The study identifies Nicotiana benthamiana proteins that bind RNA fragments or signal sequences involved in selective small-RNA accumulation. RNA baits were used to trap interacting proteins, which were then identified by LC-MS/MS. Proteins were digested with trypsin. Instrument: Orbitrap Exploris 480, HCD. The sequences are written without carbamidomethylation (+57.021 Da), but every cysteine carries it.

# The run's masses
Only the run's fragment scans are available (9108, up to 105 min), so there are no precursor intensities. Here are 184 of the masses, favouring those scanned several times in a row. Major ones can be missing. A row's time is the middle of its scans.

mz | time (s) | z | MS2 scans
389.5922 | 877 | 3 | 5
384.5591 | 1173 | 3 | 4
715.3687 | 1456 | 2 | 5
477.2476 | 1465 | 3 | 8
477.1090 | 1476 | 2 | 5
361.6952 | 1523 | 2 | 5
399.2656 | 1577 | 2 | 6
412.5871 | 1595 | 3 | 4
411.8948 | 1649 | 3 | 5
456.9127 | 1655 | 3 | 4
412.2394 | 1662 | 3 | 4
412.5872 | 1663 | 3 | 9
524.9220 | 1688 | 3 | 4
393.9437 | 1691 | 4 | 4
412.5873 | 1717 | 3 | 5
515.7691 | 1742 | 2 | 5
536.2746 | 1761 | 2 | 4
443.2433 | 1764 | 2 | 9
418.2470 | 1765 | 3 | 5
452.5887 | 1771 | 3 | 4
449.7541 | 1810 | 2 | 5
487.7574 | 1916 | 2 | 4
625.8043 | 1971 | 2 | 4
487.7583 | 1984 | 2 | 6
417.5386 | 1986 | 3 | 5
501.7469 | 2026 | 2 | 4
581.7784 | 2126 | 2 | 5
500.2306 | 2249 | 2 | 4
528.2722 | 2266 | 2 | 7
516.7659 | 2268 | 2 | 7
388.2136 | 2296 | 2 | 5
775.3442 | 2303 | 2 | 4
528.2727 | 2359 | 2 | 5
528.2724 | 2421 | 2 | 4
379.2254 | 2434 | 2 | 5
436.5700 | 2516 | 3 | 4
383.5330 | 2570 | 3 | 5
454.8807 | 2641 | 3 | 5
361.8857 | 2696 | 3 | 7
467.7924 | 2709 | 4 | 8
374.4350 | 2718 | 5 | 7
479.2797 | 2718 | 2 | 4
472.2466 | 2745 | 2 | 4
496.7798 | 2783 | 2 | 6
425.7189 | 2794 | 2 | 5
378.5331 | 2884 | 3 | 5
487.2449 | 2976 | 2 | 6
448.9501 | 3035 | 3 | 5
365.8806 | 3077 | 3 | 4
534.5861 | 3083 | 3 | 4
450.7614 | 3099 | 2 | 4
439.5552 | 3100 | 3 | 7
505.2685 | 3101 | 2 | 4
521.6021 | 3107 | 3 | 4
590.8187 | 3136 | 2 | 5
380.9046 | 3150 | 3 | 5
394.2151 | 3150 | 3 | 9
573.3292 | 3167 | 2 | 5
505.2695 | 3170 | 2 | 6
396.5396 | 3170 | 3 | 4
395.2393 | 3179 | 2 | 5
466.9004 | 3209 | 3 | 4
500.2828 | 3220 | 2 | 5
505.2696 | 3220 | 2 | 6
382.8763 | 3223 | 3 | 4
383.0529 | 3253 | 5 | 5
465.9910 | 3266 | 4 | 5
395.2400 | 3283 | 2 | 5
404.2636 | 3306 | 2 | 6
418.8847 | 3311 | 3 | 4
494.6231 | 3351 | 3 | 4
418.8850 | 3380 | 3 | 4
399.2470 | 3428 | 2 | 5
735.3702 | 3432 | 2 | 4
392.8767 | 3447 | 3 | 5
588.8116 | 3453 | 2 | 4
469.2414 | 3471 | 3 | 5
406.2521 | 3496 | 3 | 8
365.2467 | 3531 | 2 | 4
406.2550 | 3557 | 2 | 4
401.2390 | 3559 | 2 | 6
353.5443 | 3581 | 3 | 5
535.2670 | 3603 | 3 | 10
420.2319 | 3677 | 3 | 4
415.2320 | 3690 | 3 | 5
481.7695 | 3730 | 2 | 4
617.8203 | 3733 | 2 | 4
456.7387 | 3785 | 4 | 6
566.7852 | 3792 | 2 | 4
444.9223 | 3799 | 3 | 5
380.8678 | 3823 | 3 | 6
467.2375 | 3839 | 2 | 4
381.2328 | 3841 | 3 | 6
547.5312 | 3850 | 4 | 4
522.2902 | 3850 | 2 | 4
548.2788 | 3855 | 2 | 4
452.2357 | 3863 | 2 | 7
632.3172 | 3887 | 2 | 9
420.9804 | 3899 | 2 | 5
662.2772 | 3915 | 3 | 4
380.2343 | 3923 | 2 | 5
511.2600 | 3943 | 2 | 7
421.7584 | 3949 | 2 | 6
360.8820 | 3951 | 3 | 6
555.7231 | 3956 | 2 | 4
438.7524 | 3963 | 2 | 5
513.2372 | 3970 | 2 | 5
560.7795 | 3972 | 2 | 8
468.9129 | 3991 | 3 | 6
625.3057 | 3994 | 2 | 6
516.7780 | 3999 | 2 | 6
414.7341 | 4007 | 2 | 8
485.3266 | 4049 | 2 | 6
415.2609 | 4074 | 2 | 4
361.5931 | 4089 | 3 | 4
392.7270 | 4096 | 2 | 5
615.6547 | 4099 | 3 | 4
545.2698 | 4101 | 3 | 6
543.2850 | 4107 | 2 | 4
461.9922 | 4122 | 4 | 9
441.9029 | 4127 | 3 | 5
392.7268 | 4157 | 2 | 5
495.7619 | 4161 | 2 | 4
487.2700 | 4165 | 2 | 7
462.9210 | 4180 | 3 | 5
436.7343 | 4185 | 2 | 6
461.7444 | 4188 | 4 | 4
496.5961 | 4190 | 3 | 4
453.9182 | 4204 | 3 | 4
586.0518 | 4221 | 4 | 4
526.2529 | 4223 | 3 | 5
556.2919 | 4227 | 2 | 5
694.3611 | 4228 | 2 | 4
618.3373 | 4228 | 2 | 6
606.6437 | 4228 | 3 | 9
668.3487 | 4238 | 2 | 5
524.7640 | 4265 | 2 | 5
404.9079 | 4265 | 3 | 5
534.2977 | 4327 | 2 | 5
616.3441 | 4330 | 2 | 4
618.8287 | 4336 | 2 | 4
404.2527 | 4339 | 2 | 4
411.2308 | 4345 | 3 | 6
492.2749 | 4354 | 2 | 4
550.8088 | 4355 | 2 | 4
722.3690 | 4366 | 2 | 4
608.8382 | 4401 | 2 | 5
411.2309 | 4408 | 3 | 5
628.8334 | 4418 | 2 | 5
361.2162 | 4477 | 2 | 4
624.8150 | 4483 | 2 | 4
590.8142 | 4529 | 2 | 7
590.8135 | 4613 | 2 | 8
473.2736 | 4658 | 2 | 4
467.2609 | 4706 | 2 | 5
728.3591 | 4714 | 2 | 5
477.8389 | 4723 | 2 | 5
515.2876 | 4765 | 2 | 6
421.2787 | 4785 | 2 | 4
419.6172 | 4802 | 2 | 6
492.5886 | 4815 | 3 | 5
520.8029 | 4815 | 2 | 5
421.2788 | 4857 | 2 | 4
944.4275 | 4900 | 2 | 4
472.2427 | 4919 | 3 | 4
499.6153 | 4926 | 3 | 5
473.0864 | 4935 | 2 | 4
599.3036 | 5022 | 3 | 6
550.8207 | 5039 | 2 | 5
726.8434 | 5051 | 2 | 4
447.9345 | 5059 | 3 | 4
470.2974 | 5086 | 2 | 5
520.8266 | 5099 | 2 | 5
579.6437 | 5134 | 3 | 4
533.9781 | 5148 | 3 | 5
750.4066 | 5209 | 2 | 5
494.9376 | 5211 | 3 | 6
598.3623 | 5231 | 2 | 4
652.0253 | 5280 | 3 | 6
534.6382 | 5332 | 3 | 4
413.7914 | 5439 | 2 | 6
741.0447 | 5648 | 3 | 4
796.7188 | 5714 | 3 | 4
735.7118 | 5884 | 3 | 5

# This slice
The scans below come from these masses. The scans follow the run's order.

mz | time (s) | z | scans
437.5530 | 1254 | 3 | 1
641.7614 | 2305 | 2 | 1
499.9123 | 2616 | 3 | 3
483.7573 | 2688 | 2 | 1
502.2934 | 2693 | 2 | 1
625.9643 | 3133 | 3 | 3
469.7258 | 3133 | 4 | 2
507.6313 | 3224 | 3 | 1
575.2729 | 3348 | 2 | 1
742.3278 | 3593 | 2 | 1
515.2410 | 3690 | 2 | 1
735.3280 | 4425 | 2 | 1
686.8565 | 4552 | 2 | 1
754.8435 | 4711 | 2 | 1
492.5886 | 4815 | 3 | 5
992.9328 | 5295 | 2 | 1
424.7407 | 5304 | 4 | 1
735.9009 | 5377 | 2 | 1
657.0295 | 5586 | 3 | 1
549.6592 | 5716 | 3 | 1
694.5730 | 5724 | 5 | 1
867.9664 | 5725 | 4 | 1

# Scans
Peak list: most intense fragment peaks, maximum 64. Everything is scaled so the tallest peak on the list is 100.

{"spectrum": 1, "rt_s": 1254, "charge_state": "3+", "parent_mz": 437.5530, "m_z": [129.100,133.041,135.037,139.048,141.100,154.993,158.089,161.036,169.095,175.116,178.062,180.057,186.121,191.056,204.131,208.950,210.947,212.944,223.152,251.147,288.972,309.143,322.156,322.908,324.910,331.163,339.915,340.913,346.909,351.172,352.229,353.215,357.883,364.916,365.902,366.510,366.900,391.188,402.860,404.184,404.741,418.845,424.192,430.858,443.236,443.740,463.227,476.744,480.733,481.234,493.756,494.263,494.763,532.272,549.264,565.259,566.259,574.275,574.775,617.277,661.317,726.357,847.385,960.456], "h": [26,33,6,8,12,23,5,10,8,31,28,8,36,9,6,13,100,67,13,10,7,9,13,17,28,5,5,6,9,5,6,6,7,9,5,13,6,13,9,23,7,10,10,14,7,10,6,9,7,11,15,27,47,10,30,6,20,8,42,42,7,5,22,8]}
Top hit: NVHLGEEKNDR
How sure: 0.99
Other contenders: -
Fragment matches: [(158.089, "y1-NH3"), (175.116, "y1"), (186.121, "a2"), (322.156, "y5-H2O++"), (331.163, "y5++"), (351.172, "b3"), (366.510, "y9+++"), (404.184, "y3"), (424.192, "y7++"), (480.733, "y8++"), (532.272, "y4"), (549.264, "y9++"), (661.317, "y5"), (847.385, "y7"), (960.456, "y8")]

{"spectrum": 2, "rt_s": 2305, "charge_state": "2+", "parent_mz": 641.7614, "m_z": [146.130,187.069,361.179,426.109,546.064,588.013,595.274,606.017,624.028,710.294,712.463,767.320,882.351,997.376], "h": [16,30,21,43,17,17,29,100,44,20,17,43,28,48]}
Top hit: EGVDDGDAYGER
How sure: 0.99
Other contenders: -
Fragment matches: [(187.069, "b2"), (361.179, "y3"), (595.274, "y5"), (767.320, "y7"), (882.351, "y8"), (997.376, "y9")]

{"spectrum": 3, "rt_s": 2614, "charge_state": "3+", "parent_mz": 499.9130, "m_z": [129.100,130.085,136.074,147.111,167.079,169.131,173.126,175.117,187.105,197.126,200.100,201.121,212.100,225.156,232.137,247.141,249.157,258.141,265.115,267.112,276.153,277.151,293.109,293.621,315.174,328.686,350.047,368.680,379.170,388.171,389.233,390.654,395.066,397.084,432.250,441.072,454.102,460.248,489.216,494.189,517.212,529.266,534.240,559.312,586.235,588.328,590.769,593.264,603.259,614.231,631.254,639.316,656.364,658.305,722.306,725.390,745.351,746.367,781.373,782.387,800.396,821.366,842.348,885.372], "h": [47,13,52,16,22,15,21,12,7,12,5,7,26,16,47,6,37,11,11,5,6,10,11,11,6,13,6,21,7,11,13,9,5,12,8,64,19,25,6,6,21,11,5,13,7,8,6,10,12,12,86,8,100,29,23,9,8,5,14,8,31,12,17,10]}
Top hit: RACENPNPVIDGR
How sure: 0.99
Other contenders: -
Fragment matches: [(175.117, "y1"), (232.137, "y2"), (328.686, "y6++"), (388.171, "b3"), (460.248, "y4"), (489.216, "a4"), (517.212, "b4"), (559.312, "y5"), (603.259, "a5"), (614.231, "b5-NH3"), (631.254, "b5"), (656.364, "y6"), (842.348, "b7")]

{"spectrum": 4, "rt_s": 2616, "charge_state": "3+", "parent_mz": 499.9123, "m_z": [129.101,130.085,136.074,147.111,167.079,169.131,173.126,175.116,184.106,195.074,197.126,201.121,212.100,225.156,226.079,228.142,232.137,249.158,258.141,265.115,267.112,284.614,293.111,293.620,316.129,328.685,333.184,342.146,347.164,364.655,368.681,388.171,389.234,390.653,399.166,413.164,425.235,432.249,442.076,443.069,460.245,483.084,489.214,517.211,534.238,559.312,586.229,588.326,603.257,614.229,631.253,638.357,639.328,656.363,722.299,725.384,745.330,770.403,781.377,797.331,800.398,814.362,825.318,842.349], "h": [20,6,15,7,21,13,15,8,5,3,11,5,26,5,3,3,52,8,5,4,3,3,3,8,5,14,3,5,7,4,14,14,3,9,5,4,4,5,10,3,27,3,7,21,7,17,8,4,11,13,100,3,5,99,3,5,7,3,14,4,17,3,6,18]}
The same precursor as scan 3 and at about the same time. The peaks in common include that scan's b5, b7, y1, y2, y4, y5, y6 and y6++.
Top hit: RACENPNPVIDGR
How sure: 0.99
Other contenders: -
Fragment matches: [(169.131, "int PV-CO"), (175.116, "y1"), (184.106, "int NP-CO"), (197.126, "int PV"), (212.100, "int NP"), (228.142, "b2"), (232.137, "y2"), (316.129, "b5++"), (328.685, "y6++"), (347.164, "y3"), (364.655, "b6++"), (388.171, "b3"), (413.164, "b7-NH3++"), (425.235, "int PVID"), (460.245, "y4"), (489.214, "a4"), (517.211, "b4"), (559.312, "y5"), (603.257, "a5"), (614.229, "b5-NH3"), (631.253, "b5"), (638.357, "y6-H2O"), (656.363, "y6"), (770.403, "y7"), (825.318, "b7-NH3"), (842.349, "b7")]

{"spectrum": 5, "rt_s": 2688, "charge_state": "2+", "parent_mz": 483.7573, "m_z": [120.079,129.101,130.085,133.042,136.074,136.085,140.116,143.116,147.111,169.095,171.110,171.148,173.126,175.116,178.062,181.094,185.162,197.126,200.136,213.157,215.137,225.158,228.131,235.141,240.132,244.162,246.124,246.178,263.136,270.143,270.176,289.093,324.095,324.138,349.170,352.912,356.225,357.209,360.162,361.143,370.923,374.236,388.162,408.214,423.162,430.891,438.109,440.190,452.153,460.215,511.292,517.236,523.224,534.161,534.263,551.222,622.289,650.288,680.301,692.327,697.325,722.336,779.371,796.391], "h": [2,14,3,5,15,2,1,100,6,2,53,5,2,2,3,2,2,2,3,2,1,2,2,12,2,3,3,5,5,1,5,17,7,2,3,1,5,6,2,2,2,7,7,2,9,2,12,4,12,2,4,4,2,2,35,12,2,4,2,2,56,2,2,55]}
Top hit: AVVYCQVK
How sure: 0.99
Other contenders: -
Fragment matches: [(129.101, "y1-H2O"), (130.085, "y1-NH3"), (133.042, "C(cam) immonium"), (136.074, "Y immonium"), (143.116, "a2"), (147.111, "y1"), (171.110, "b2"), (200.136, "int QV-CO"), (228.131, "int QV"), (235.141, "int VY-CO"), (246.178, "y2"), (263.136, "int VY"), (270.176, "b3"), (289.093, "int CQ"), (324.095, "int YC"), (349.170, "y5++"), (356.225, "y3-H2O"), (357.209, "y3-NH3"), (374.236, "y3"), (388.162, "int CQV"), (423.162, "int VYC"), (452.153, "int YCQ"), (517.236, "y4-NH3"), (534.263, "y4"), (551.222, "int VYCQ"), (680.301, "y5-NH3"), (697.325, "y5"), (779.371, "y6-NH3"), (796.391, "y6")]

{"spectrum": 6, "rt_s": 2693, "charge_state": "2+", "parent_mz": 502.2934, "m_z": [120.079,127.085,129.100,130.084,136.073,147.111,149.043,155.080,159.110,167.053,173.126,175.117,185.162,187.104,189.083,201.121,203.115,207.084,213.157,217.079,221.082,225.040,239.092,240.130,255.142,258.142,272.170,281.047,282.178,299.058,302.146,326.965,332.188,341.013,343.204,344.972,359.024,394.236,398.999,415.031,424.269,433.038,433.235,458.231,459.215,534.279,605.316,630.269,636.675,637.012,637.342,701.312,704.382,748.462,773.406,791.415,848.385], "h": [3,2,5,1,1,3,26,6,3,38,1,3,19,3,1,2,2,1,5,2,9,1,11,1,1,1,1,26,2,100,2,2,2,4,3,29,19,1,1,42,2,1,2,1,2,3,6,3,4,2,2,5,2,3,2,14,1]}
Top hit: VISVATTNAK
How sure: 0.90
Other contenders: -
Fragment matches: [(129.100, "y1-H2O"), (130.084, "y1-NH3"), (147.111, "y1"), (185.162, "a2"), (201.121, "y2-NH3"), (213.157, "b2"), (282.178, "b3-H2O"), (332.188, "y3"), (433.235, "y4"), (534.279, "y5"), (605.316, "y6"), (704.382, "y7"), (773.406, "y8-H2O"), (791.415, "y8")]

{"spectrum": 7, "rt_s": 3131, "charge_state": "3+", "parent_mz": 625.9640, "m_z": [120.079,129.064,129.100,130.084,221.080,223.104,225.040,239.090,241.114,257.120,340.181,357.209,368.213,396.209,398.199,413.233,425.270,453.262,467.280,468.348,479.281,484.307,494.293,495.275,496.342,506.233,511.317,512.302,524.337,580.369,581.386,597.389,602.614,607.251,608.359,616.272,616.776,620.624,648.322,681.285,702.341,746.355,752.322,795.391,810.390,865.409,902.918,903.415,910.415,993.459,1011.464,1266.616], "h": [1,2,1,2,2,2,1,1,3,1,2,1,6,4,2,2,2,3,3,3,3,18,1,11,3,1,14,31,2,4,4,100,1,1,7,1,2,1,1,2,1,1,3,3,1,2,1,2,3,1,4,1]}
Top hit: AGQESHAAITDFDRTEK
How sure: 0.90
Other contenders: -
Fragment matches: [(120.079, "F immonium"), (129.064, "b2"), (129.100, "y1-H2O"), (130.084, "y1-NH3"), (257.120, "b3"), (398.199, "y6++"), (506.233, "y8++"), (648.322, "y5"), (681.285, "b7"), (702.341, "y12++"), (752.322, "b8"), (795.391, "y6"), (865.409, "b9"), (902.918, "y16++"), (903.415, "y16++ iso1"), (910.415, "y7"), (993.459, "y8-H2O"), (1011.464, "y8"), (1266.616, "y11")]

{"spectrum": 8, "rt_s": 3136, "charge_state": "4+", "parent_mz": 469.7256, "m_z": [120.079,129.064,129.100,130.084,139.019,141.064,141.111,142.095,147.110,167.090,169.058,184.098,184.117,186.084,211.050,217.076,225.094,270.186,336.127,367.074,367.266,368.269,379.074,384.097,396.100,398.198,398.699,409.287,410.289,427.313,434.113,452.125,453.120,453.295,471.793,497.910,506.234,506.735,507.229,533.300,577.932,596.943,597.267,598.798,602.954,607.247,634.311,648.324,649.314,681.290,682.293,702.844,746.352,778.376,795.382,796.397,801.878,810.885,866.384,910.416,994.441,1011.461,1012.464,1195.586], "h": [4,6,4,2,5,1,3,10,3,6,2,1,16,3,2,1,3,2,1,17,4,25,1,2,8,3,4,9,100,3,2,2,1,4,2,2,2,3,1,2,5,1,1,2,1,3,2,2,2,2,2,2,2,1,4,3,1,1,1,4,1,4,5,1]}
Same neutral mass as scan 7, in a different charge state and at about the same time. Shared peaks include that scan's b2, b7, y5, y6, y6++, y7, y8 and y8++.
Top hit: AGQESHAAITDFDRTEK
How sure: 0.90
Other contenders: -
Fragment matches: [(120.079, "F immonium"), (129.064, "b2"), (129.100, "y1-H2O"), (130.084, "y1-NH3"), (147.110, "y1"), (398.198, "y6++"), (506.234, "y8++"), (533.300, "y4"), (648.324, "y5"), (681.290, "b7"), (795.382, "y6"), (910.416, "y7"), (994.441, "y8-NH3"), (1011.461, "y8"), (1012.464, "y8 iso1"), (1195.586, "y10")]

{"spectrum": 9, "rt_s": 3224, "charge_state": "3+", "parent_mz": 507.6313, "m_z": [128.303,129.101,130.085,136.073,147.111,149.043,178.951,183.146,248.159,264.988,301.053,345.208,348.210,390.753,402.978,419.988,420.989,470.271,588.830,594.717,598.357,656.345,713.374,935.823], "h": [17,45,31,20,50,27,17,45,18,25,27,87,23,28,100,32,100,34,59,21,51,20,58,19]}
Top hit: RLAEKPIGPVDPTK
How sure: 0.99
Other contenders: -
Fragment matches: [(129.101, "y1-H2O"), (130.085, "y1-NH3"), (147.111, "y1"), (248.159, "y2"), (345.208, "y3"), (348.210, "b6++"), (470.271, "b4"), (588.830, "b11++"), (598.357, "b5"), (656.345, "y6"), (713.374, "y7")]

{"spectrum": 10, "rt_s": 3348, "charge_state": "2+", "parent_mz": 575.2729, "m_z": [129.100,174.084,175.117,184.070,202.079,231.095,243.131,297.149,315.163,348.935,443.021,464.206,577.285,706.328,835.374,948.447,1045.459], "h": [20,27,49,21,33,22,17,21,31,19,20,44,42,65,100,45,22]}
Top hit: NSLEELSSDR
How sure: 0.99
Other contenders: -
Fragment matches: [(174.084, "a2"), (175.117, "y1"), (184.070, "b2-H2O"), (202.079, "b2"), (243.131, "int LE"), (297.149, "b3-H2O"), (315.163, "b3"), (464.206, "y4"), (577.285, "y5"), (706.328, "y6"), (835.374, "y7"), (948.447, "y8")]

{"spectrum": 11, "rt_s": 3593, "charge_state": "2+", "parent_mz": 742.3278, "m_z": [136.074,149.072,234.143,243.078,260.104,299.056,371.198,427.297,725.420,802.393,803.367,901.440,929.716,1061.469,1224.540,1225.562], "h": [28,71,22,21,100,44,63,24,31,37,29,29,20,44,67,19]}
Top hit: MQYCVSCAIHSK
How sure: 0.99
Other contenders: -
Fragment matches: [(136.074, "Y immonium"), (234.143, "y2"), (243.078, "b2-NH3"), (260.104, "b2"), (371.198, "y3"), (802.393, "y7"), (901.440, "y8"), (1061.469, "y9"), (1224.540, "y10")]

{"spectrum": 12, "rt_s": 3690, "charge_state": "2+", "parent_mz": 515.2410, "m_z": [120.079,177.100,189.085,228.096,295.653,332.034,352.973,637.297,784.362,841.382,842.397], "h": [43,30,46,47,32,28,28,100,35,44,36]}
Top hit: STGFGGFGSGR
How sure: 0.90
Other contenders: -
Fragment matches: [(120.079, "F immonium"), (189.085, "b2"), (228.096, "b3-H2O"), (637.297, "y7"), (784.362, "y8"), (841.382, "y9")]

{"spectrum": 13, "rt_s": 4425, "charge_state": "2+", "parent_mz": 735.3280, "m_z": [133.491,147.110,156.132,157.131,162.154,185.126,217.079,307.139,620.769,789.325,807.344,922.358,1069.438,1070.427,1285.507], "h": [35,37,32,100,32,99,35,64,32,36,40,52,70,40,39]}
Top hit: IASEFDEEELCK
How sure: 0.90
Other contenders: -
Fragment matches: [(147.110, "y1"), (157.131, "a2"), (185.126, "b2"), (217.079, "int SE"), (307.139, "y2"), (807.344, "y6"), (1069.438, "y8"), (1285.507, "y10")]

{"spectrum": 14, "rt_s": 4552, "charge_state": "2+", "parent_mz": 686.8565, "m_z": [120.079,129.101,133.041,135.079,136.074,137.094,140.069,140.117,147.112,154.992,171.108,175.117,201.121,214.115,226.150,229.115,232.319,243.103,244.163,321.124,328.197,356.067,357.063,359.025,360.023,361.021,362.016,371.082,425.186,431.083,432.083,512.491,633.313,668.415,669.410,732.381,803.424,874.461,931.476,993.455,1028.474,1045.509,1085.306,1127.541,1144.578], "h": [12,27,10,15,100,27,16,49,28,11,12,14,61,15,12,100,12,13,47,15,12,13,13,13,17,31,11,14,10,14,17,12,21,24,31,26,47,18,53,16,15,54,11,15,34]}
Top hit: VEVNGAAVESLER
How sure: 0.99
Other contenders: -
Fragment matches: [(175.117, "y1"), (201.121, "a2"), (229.115, "b2"), (633.313, "y5"), (732.381, "y6"), (803.424, "y7"), (874.461, "y8"), (931.476, "y9"), (1045.509, "y10"), (1127.541, "y11-NH3"), (1144.578, "y11")]

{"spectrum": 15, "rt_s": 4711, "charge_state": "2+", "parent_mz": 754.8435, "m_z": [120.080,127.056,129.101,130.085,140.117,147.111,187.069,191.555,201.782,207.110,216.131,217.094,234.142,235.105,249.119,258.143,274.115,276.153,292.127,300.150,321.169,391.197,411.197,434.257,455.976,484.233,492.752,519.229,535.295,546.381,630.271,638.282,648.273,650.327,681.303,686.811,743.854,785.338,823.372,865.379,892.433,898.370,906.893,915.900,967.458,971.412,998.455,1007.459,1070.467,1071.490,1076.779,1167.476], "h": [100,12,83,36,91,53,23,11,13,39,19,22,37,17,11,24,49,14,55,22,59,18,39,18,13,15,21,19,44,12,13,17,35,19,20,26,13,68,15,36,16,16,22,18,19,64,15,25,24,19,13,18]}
Top hit: FSGFVWHENEEK
How sure: 0.99
Other contenders: -
Fragment matches: [(120.080, "F immonium"), (129.101, "y1-H2O"), (130.085, "y1-NH3"), (147.111, "y1"), (207.110, "a2"), (217.094, "b2-H2O"), (235.105, "b2"), (258.143, "y2-H2O"), (274.115, "b3-H2O"), (276.153, "y2"), (292.127, "b3"), (391.197, "int SGFV"), (519.229, "y4"), (630.271, "y5-H2O"), (648.273, "y5"), (681.303, "y11++"), (785.338, "y6"), (971.412, "y7"), (1070.467, "y8")]

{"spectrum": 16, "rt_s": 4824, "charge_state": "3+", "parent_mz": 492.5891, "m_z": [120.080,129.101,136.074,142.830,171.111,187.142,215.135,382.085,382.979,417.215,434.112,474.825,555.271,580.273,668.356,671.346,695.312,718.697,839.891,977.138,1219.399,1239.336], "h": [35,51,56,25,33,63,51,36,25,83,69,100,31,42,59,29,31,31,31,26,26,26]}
Top hit: KPDVDILDYGANR
How sure: 0.90
Other contenders: -
Fragment matches: [(136.074, "Y immonium"), (417.215, "y4"), (555.271, "b5"), (580.273, "y5"), (668.356, "b6"), (695.312, "y6")]

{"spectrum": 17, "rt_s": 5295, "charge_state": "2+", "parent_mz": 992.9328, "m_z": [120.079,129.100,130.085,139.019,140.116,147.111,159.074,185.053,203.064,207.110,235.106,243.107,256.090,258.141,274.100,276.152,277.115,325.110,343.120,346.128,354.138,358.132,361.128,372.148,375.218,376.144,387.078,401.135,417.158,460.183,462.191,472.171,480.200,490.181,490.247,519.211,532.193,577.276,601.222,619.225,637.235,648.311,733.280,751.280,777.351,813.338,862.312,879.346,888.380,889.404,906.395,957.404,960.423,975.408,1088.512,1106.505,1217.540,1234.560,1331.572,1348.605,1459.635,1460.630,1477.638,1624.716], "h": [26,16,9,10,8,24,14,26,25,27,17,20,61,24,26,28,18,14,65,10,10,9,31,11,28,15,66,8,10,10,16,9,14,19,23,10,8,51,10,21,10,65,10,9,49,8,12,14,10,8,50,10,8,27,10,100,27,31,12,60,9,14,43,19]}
Top hit: DSASFENQLSEEASDVEK
How sure: 0.99
Other contenders: -
Fragment matches: [(120.079, "F immonium"), (129.100, "y1-H2O"), (130.085, "y1-NH3"), (147.111, "y1"), (159.074, "int SA"), (185.053, "b2-H2O"), (203.064, "b2"), (207.110, "int SF-CO"), (235.106, "int SF"), (243.107, "int NQ"), (256.090, "b3-H2O"), (258.141, "y2-H2O"), (274.100, "b3"), (276.152, "y2"), (277.115, "int FE"), (343.120, "b4-H2O"), (354.138, "int ENQ-H2O"), (361.128, "b4"), (372.148, "int ENQ"), (375.218, "y3"), (417.158, "int SEEA"), (490.181, "b5-H2O"), (490.247, "y4"), (519.211, "int FENQ"), (577.276, "y5"), (619.225, "b6-H2O"), (637.235, "b6"), (648.311, "y6"), (751.280, "b7"), (777.351, "y7"), (862.312, "b8-NH3"), (879.346, "b8"), (888.380, "y8-H2O"), (906.395, "y8"), (1106.505, "y10"), (1217.540, "y11-NH3"), (1234.560, "y11"), (1331.572, "y12-NH3"), (1348.605, "y12"), (1459.635, "y13-H2O"), (1460.630, "y13-NH3"), (1477.638, "y13"), (1624.716, "y14")]

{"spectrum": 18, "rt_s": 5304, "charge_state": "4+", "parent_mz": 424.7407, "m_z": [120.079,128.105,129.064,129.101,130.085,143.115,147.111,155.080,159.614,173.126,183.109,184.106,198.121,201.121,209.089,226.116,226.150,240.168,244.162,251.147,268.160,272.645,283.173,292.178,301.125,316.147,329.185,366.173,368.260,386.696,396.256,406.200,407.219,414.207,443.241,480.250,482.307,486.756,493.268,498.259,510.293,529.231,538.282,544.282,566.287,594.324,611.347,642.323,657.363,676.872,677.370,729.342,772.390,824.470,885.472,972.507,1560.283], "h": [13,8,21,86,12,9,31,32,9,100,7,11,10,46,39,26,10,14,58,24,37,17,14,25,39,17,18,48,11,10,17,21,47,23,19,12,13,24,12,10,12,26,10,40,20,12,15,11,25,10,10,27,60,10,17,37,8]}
Top hit: TNKPGILSLDIHYPK
How sure: 0.99
Other contenders: -
Fragment matches: [(129.101, "y1-H2O"), (130.085, "y1-NH3"), (147.111, "y1"), (226.150, "y2-H2O"), (244.162, "y2"), (268.160, "int PGI"), (272.645, "y4++"), (283.173, "int KPG"), (316.147, "int SLD"), (329.185, "y5++"), (366.173, "int DIH"), (386.696, "y6++"), (396.256, "int KPGI"), (407.219, "y3"), (414.207, "int IHY"), (443.241, "y7++"), (480.250, "b5-H2O"), (486.756, "y8++"), (498.259, "b5"), (529.231, "int DIHY"), (544.282, "y4"), (594.324, "b6-NH3"), (611.347, "b6"), (657.363, "y5"), (676.872, "y12++"), (677.370, "y12++ iso1"), (772.390, "y6"), (885.472, "y7"), (972.507, "y8")]

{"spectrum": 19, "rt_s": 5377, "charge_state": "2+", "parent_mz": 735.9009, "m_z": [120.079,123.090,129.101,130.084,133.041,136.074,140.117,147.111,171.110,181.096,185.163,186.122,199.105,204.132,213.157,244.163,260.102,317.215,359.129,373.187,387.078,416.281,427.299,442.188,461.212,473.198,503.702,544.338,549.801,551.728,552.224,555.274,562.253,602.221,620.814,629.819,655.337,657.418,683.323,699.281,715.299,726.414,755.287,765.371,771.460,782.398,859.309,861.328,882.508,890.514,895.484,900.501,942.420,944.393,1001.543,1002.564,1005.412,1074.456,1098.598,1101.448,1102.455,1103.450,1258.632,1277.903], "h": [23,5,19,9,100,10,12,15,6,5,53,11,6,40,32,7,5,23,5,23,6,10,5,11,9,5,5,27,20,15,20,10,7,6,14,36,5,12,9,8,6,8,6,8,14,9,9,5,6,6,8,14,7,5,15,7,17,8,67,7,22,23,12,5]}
Top hit: LVCPTENIGAVIGK
How sure: 0.99
Other contenders: -
Fragment matches: [(129.101, "y1-H2O"), (130.084, "y1-NH3"), (133.041, "C(cam) immonium"), (147.111, "y1"), (171.110, "int IG"), (181.096, "int PT-H2O"), (185.163, "a2"), (186.122, "y2-H2O"), (199.105, "int PT"), (204.132, "y2"), (213.157, "b2"), (260.102, "int VC"), (317.215, "y3"), (373.187, "b3"), (416.281, "y4"), (442.188, "int PTEN"), (544.338, "y6"), (549.801, "y11++"), (555.274, "int PTENI"), (620.814, "y12-H2O++"), (629.819, "y12++"), (657.418, "y7"), (771.460, "y8"), (900.501, "y9"), (1001.543, "y10"), (1098.598, "y11"), (1258.632, "y12")]

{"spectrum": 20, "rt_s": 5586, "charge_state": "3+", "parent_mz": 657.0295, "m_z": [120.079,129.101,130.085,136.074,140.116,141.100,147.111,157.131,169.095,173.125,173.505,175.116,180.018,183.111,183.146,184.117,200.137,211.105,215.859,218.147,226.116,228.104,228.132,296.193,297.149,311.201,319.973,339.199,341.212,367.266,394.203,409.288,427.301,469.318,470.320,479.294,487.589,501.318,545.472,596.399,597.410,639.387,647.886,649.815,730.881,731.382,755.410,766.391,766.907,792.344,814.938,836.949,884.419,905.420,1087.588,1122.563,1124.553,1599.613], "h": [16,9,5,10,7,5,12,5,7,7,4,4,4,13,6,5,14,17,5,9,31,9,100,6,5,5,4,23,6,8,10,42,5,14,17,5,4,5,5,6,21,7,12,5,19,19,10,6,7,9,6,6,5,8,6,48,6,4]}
Top hit: LNLPAPQIPDHELEAIAK
How sure: 0.90
Other contenders: -
Fragment matches: [(129.101, "y1-H2O"), (130.085, "y1-NH3"), (147.111, "y1"), (200.137, "a2"), (211.105, "b2-NH3"), (218.147, "y2"), (228.132, "b2"), (339.199, "int PQI"), (341.212, "b3"), (394.203, "int PAPQ"), (730.881, "y13++"), (731.382, "y13++ iso1"), (1122.563, "y10")]

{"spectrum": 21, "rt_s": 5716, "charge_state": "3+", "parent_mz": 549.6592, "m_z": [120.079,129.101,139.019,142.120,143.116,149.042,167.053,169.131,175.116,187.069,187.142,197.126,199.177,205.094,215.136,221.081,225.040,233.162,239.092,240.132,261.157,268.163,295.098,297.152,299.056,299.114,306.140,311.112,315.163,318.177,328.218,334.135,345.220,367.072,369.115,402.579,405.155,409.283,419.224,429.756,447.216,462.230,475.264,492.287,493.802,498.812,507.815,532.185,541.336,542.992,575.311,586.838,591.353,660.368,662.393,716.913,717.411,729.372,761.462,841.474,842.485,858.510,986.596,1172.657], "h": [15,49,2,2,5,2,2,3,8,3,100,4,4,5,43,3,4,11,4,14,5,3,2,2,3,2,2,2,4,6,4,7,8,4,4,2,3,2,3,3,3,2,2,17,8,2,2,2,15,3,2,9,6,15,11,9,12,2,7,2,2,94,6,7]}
Top hit: TLLFGEKPVAVFGIR
How sure: 0.99
Other contenders: -
Fragment matches: [(120.079, "F immonium"), (175.116, "y1"), (187.069, "int GE"), (187.142, "a2"), (197.126, "b2-H2O"), (205.094, "int FG"), (215.136, "b2"), (233.162, "int LF-CO"), (261.157, "int LF"), (268.163, "int PVA"), (297.152, "int GEK-H2O"), (315.163, "int GEK"), (318.177, "int LFG"), (328.218, "b3"), (334.135, "int FGE"), (345.220, "y3"), (429.756, "y8++"), (447.216, "int LFGE"), (462.230, "int FGEK"), (475.264, "y4-NH3"), (492.287, "y4"), (493.802, "y9++"), (586.838, "y11++"), (591.353, "y5"), (660.368, "y12++"), (662.393, "y6"), (716.913, "y13++"), (717.411, "y13++ iso1"), (761.462, "y7"), (841.474, "y8-NH3"), (842.485, "y8-NH3 iso1"), (858.510, "y8"), (986.596, "y9"), (1172.657, "y11")]

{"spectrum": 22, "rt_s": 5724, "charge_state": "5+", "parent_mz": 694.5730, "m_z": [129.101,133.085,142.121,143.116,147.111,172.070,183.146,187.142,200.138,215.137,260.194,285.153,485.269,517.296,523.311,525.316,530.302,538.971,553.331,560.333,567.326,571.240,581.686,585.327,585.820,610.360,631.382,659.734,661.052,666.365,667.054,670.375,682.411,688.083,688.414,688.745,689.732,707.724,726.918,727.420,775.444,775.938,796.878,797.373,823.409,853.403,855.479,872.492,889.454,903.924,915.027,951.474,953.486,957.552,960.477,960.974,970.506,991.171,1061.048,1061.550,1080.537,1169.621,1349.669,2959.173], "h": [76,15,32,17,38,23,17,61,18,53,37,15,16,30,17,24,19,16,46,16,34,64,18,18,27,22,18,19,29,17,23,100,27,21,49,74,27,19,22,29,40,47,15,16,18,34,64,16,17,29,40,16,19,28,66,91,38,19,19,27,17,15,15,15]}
Top hit: ITNGLDLEDKLHPGGPFDPLGLAKDPDQAAILK
How sure: 0.90
Other contenders: -
Fragment matches: [(129.101, "y1-H2O"), (147.111, "y1"), (187.142, "y3++"), (215.137, "b2"), (260.194, "y2"), (285.153, "int NGL"), (517.296, "y15+++"), (585.327, "y11++"), (670.375, "y13++"), (726.918, "y14++"), (727.420, "y14++ iso1"), (775.444, "y15++"), (775.938, "y15++ iso1"), (855.479, "y8"), (951.474, "b18-H2O++"), (953.486, "y9-NH3"), (960.477, "b18++"), (960.974, "b18++ iso1"), (970.506, "y9")]

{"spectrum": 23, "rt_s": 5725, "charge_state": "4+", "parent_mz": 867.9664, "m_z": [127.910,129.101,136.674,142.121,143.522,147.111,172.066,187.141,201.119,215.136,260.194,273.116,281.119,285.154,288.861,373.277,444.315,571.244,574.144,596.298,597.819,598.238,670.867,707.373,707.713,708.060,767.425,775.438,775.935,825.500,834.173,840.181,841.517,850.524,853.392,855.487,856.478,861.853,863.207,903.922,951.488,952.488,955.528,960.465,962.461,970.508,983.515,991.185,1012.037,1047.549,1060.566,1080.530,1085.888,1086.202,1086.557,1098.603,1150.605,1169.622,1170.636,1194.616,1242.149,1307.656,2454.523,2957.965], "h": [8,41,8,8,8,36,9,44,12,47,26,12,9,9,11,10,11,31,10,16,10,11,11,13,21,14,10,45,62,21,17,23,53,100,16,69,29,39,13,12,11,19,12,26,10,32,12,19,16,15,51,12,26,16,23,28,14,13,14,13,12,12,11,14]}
Same neutral mass as scan 22, in a different charge state and at about the same time. Shared peaks include that scan's b2, b18++, y1, y2, y3++, y8, y9 and y15++.
Top hit: ITNGLDLEDKLHPGGPFDPLGLAKDPDQAAILK
How sure: 0.90
Other contenders: -
Fragment matches: [(129.101, "y1-H2O"), (147.111, "y1"), (187.141, "y3++"), (215.136, "b2"), (260.194, "y2"), (273.116, "int TNG"), (285.154, "int NGL"), (373.277, "y3"), (444.315, "y4"), (571.244, "int PGGPFD"), (596.298, "b6-H2O"), (597.819, "b11-H2O++"), (707.373, "y21+++"), (707.713, "y21+++ iso1"), (775.438, "y15++"), (775.935, "y15++ iso1"), (855.487, "y8"), (952.488, "y27+++"), (960.465, "b18++"), (970.508, "y9"), (983.515, "y19++"), (1012.037, "y20++"), (1047.549, "y30+++"), (1060.566, "y21++"), (1098.603, "y10"), (1150.605, "b22++"), (1169.622, "y11"), (1194.616, "b11-H2O"), (1307.656, "b25++")]

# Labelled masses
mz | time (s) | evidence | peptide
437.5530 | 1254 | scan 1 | NVHLGEEKNDR
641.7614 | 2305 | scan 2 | EGVDDGDAYGER
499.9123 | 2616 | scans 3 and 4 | RACENPNPVIDGR
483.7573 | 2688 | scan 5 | AVVYCQVK
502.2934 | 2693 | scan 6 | VISVATTNAK
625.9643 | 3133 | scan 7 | AGQESHAAITDFDRTEK
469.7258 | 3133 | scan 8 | AGQESHAAITDFDRTEK
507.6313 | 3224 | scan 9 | RLAEKPIGPVDPTK
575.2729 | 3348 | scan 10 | NSLEELSSDR
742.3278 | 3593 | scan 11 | MQYCVSCAIHSK
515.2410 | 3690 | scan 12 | STGFGGFGSGR
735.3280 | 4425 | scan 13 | IASEFDEEELCK
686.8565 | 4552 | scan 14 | VEVNGAAVESLER
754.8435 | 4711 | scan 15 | FSGFVWHENEEK
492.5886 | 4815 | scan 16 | KPDVDILDYGANR
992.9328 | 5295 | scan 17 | DSASFENQLSEEASDVEK
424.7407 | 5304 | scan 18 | TNKPGILSLDIHYPK
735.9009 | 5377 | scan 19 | LVCPTENIGAVIGK
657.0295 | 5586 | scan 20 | LNLPAPQIPDHELEAIAK
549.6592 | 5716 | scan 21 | TLLFGEKPVAVFGIR
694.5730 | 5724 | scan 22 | ITNGLDLEDKLHPGGPFDPLGLAKDPDQAAILK
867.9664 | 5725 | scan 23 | ITNGLDLEDKLHPGGPFDPLGLAKDPDQAAILK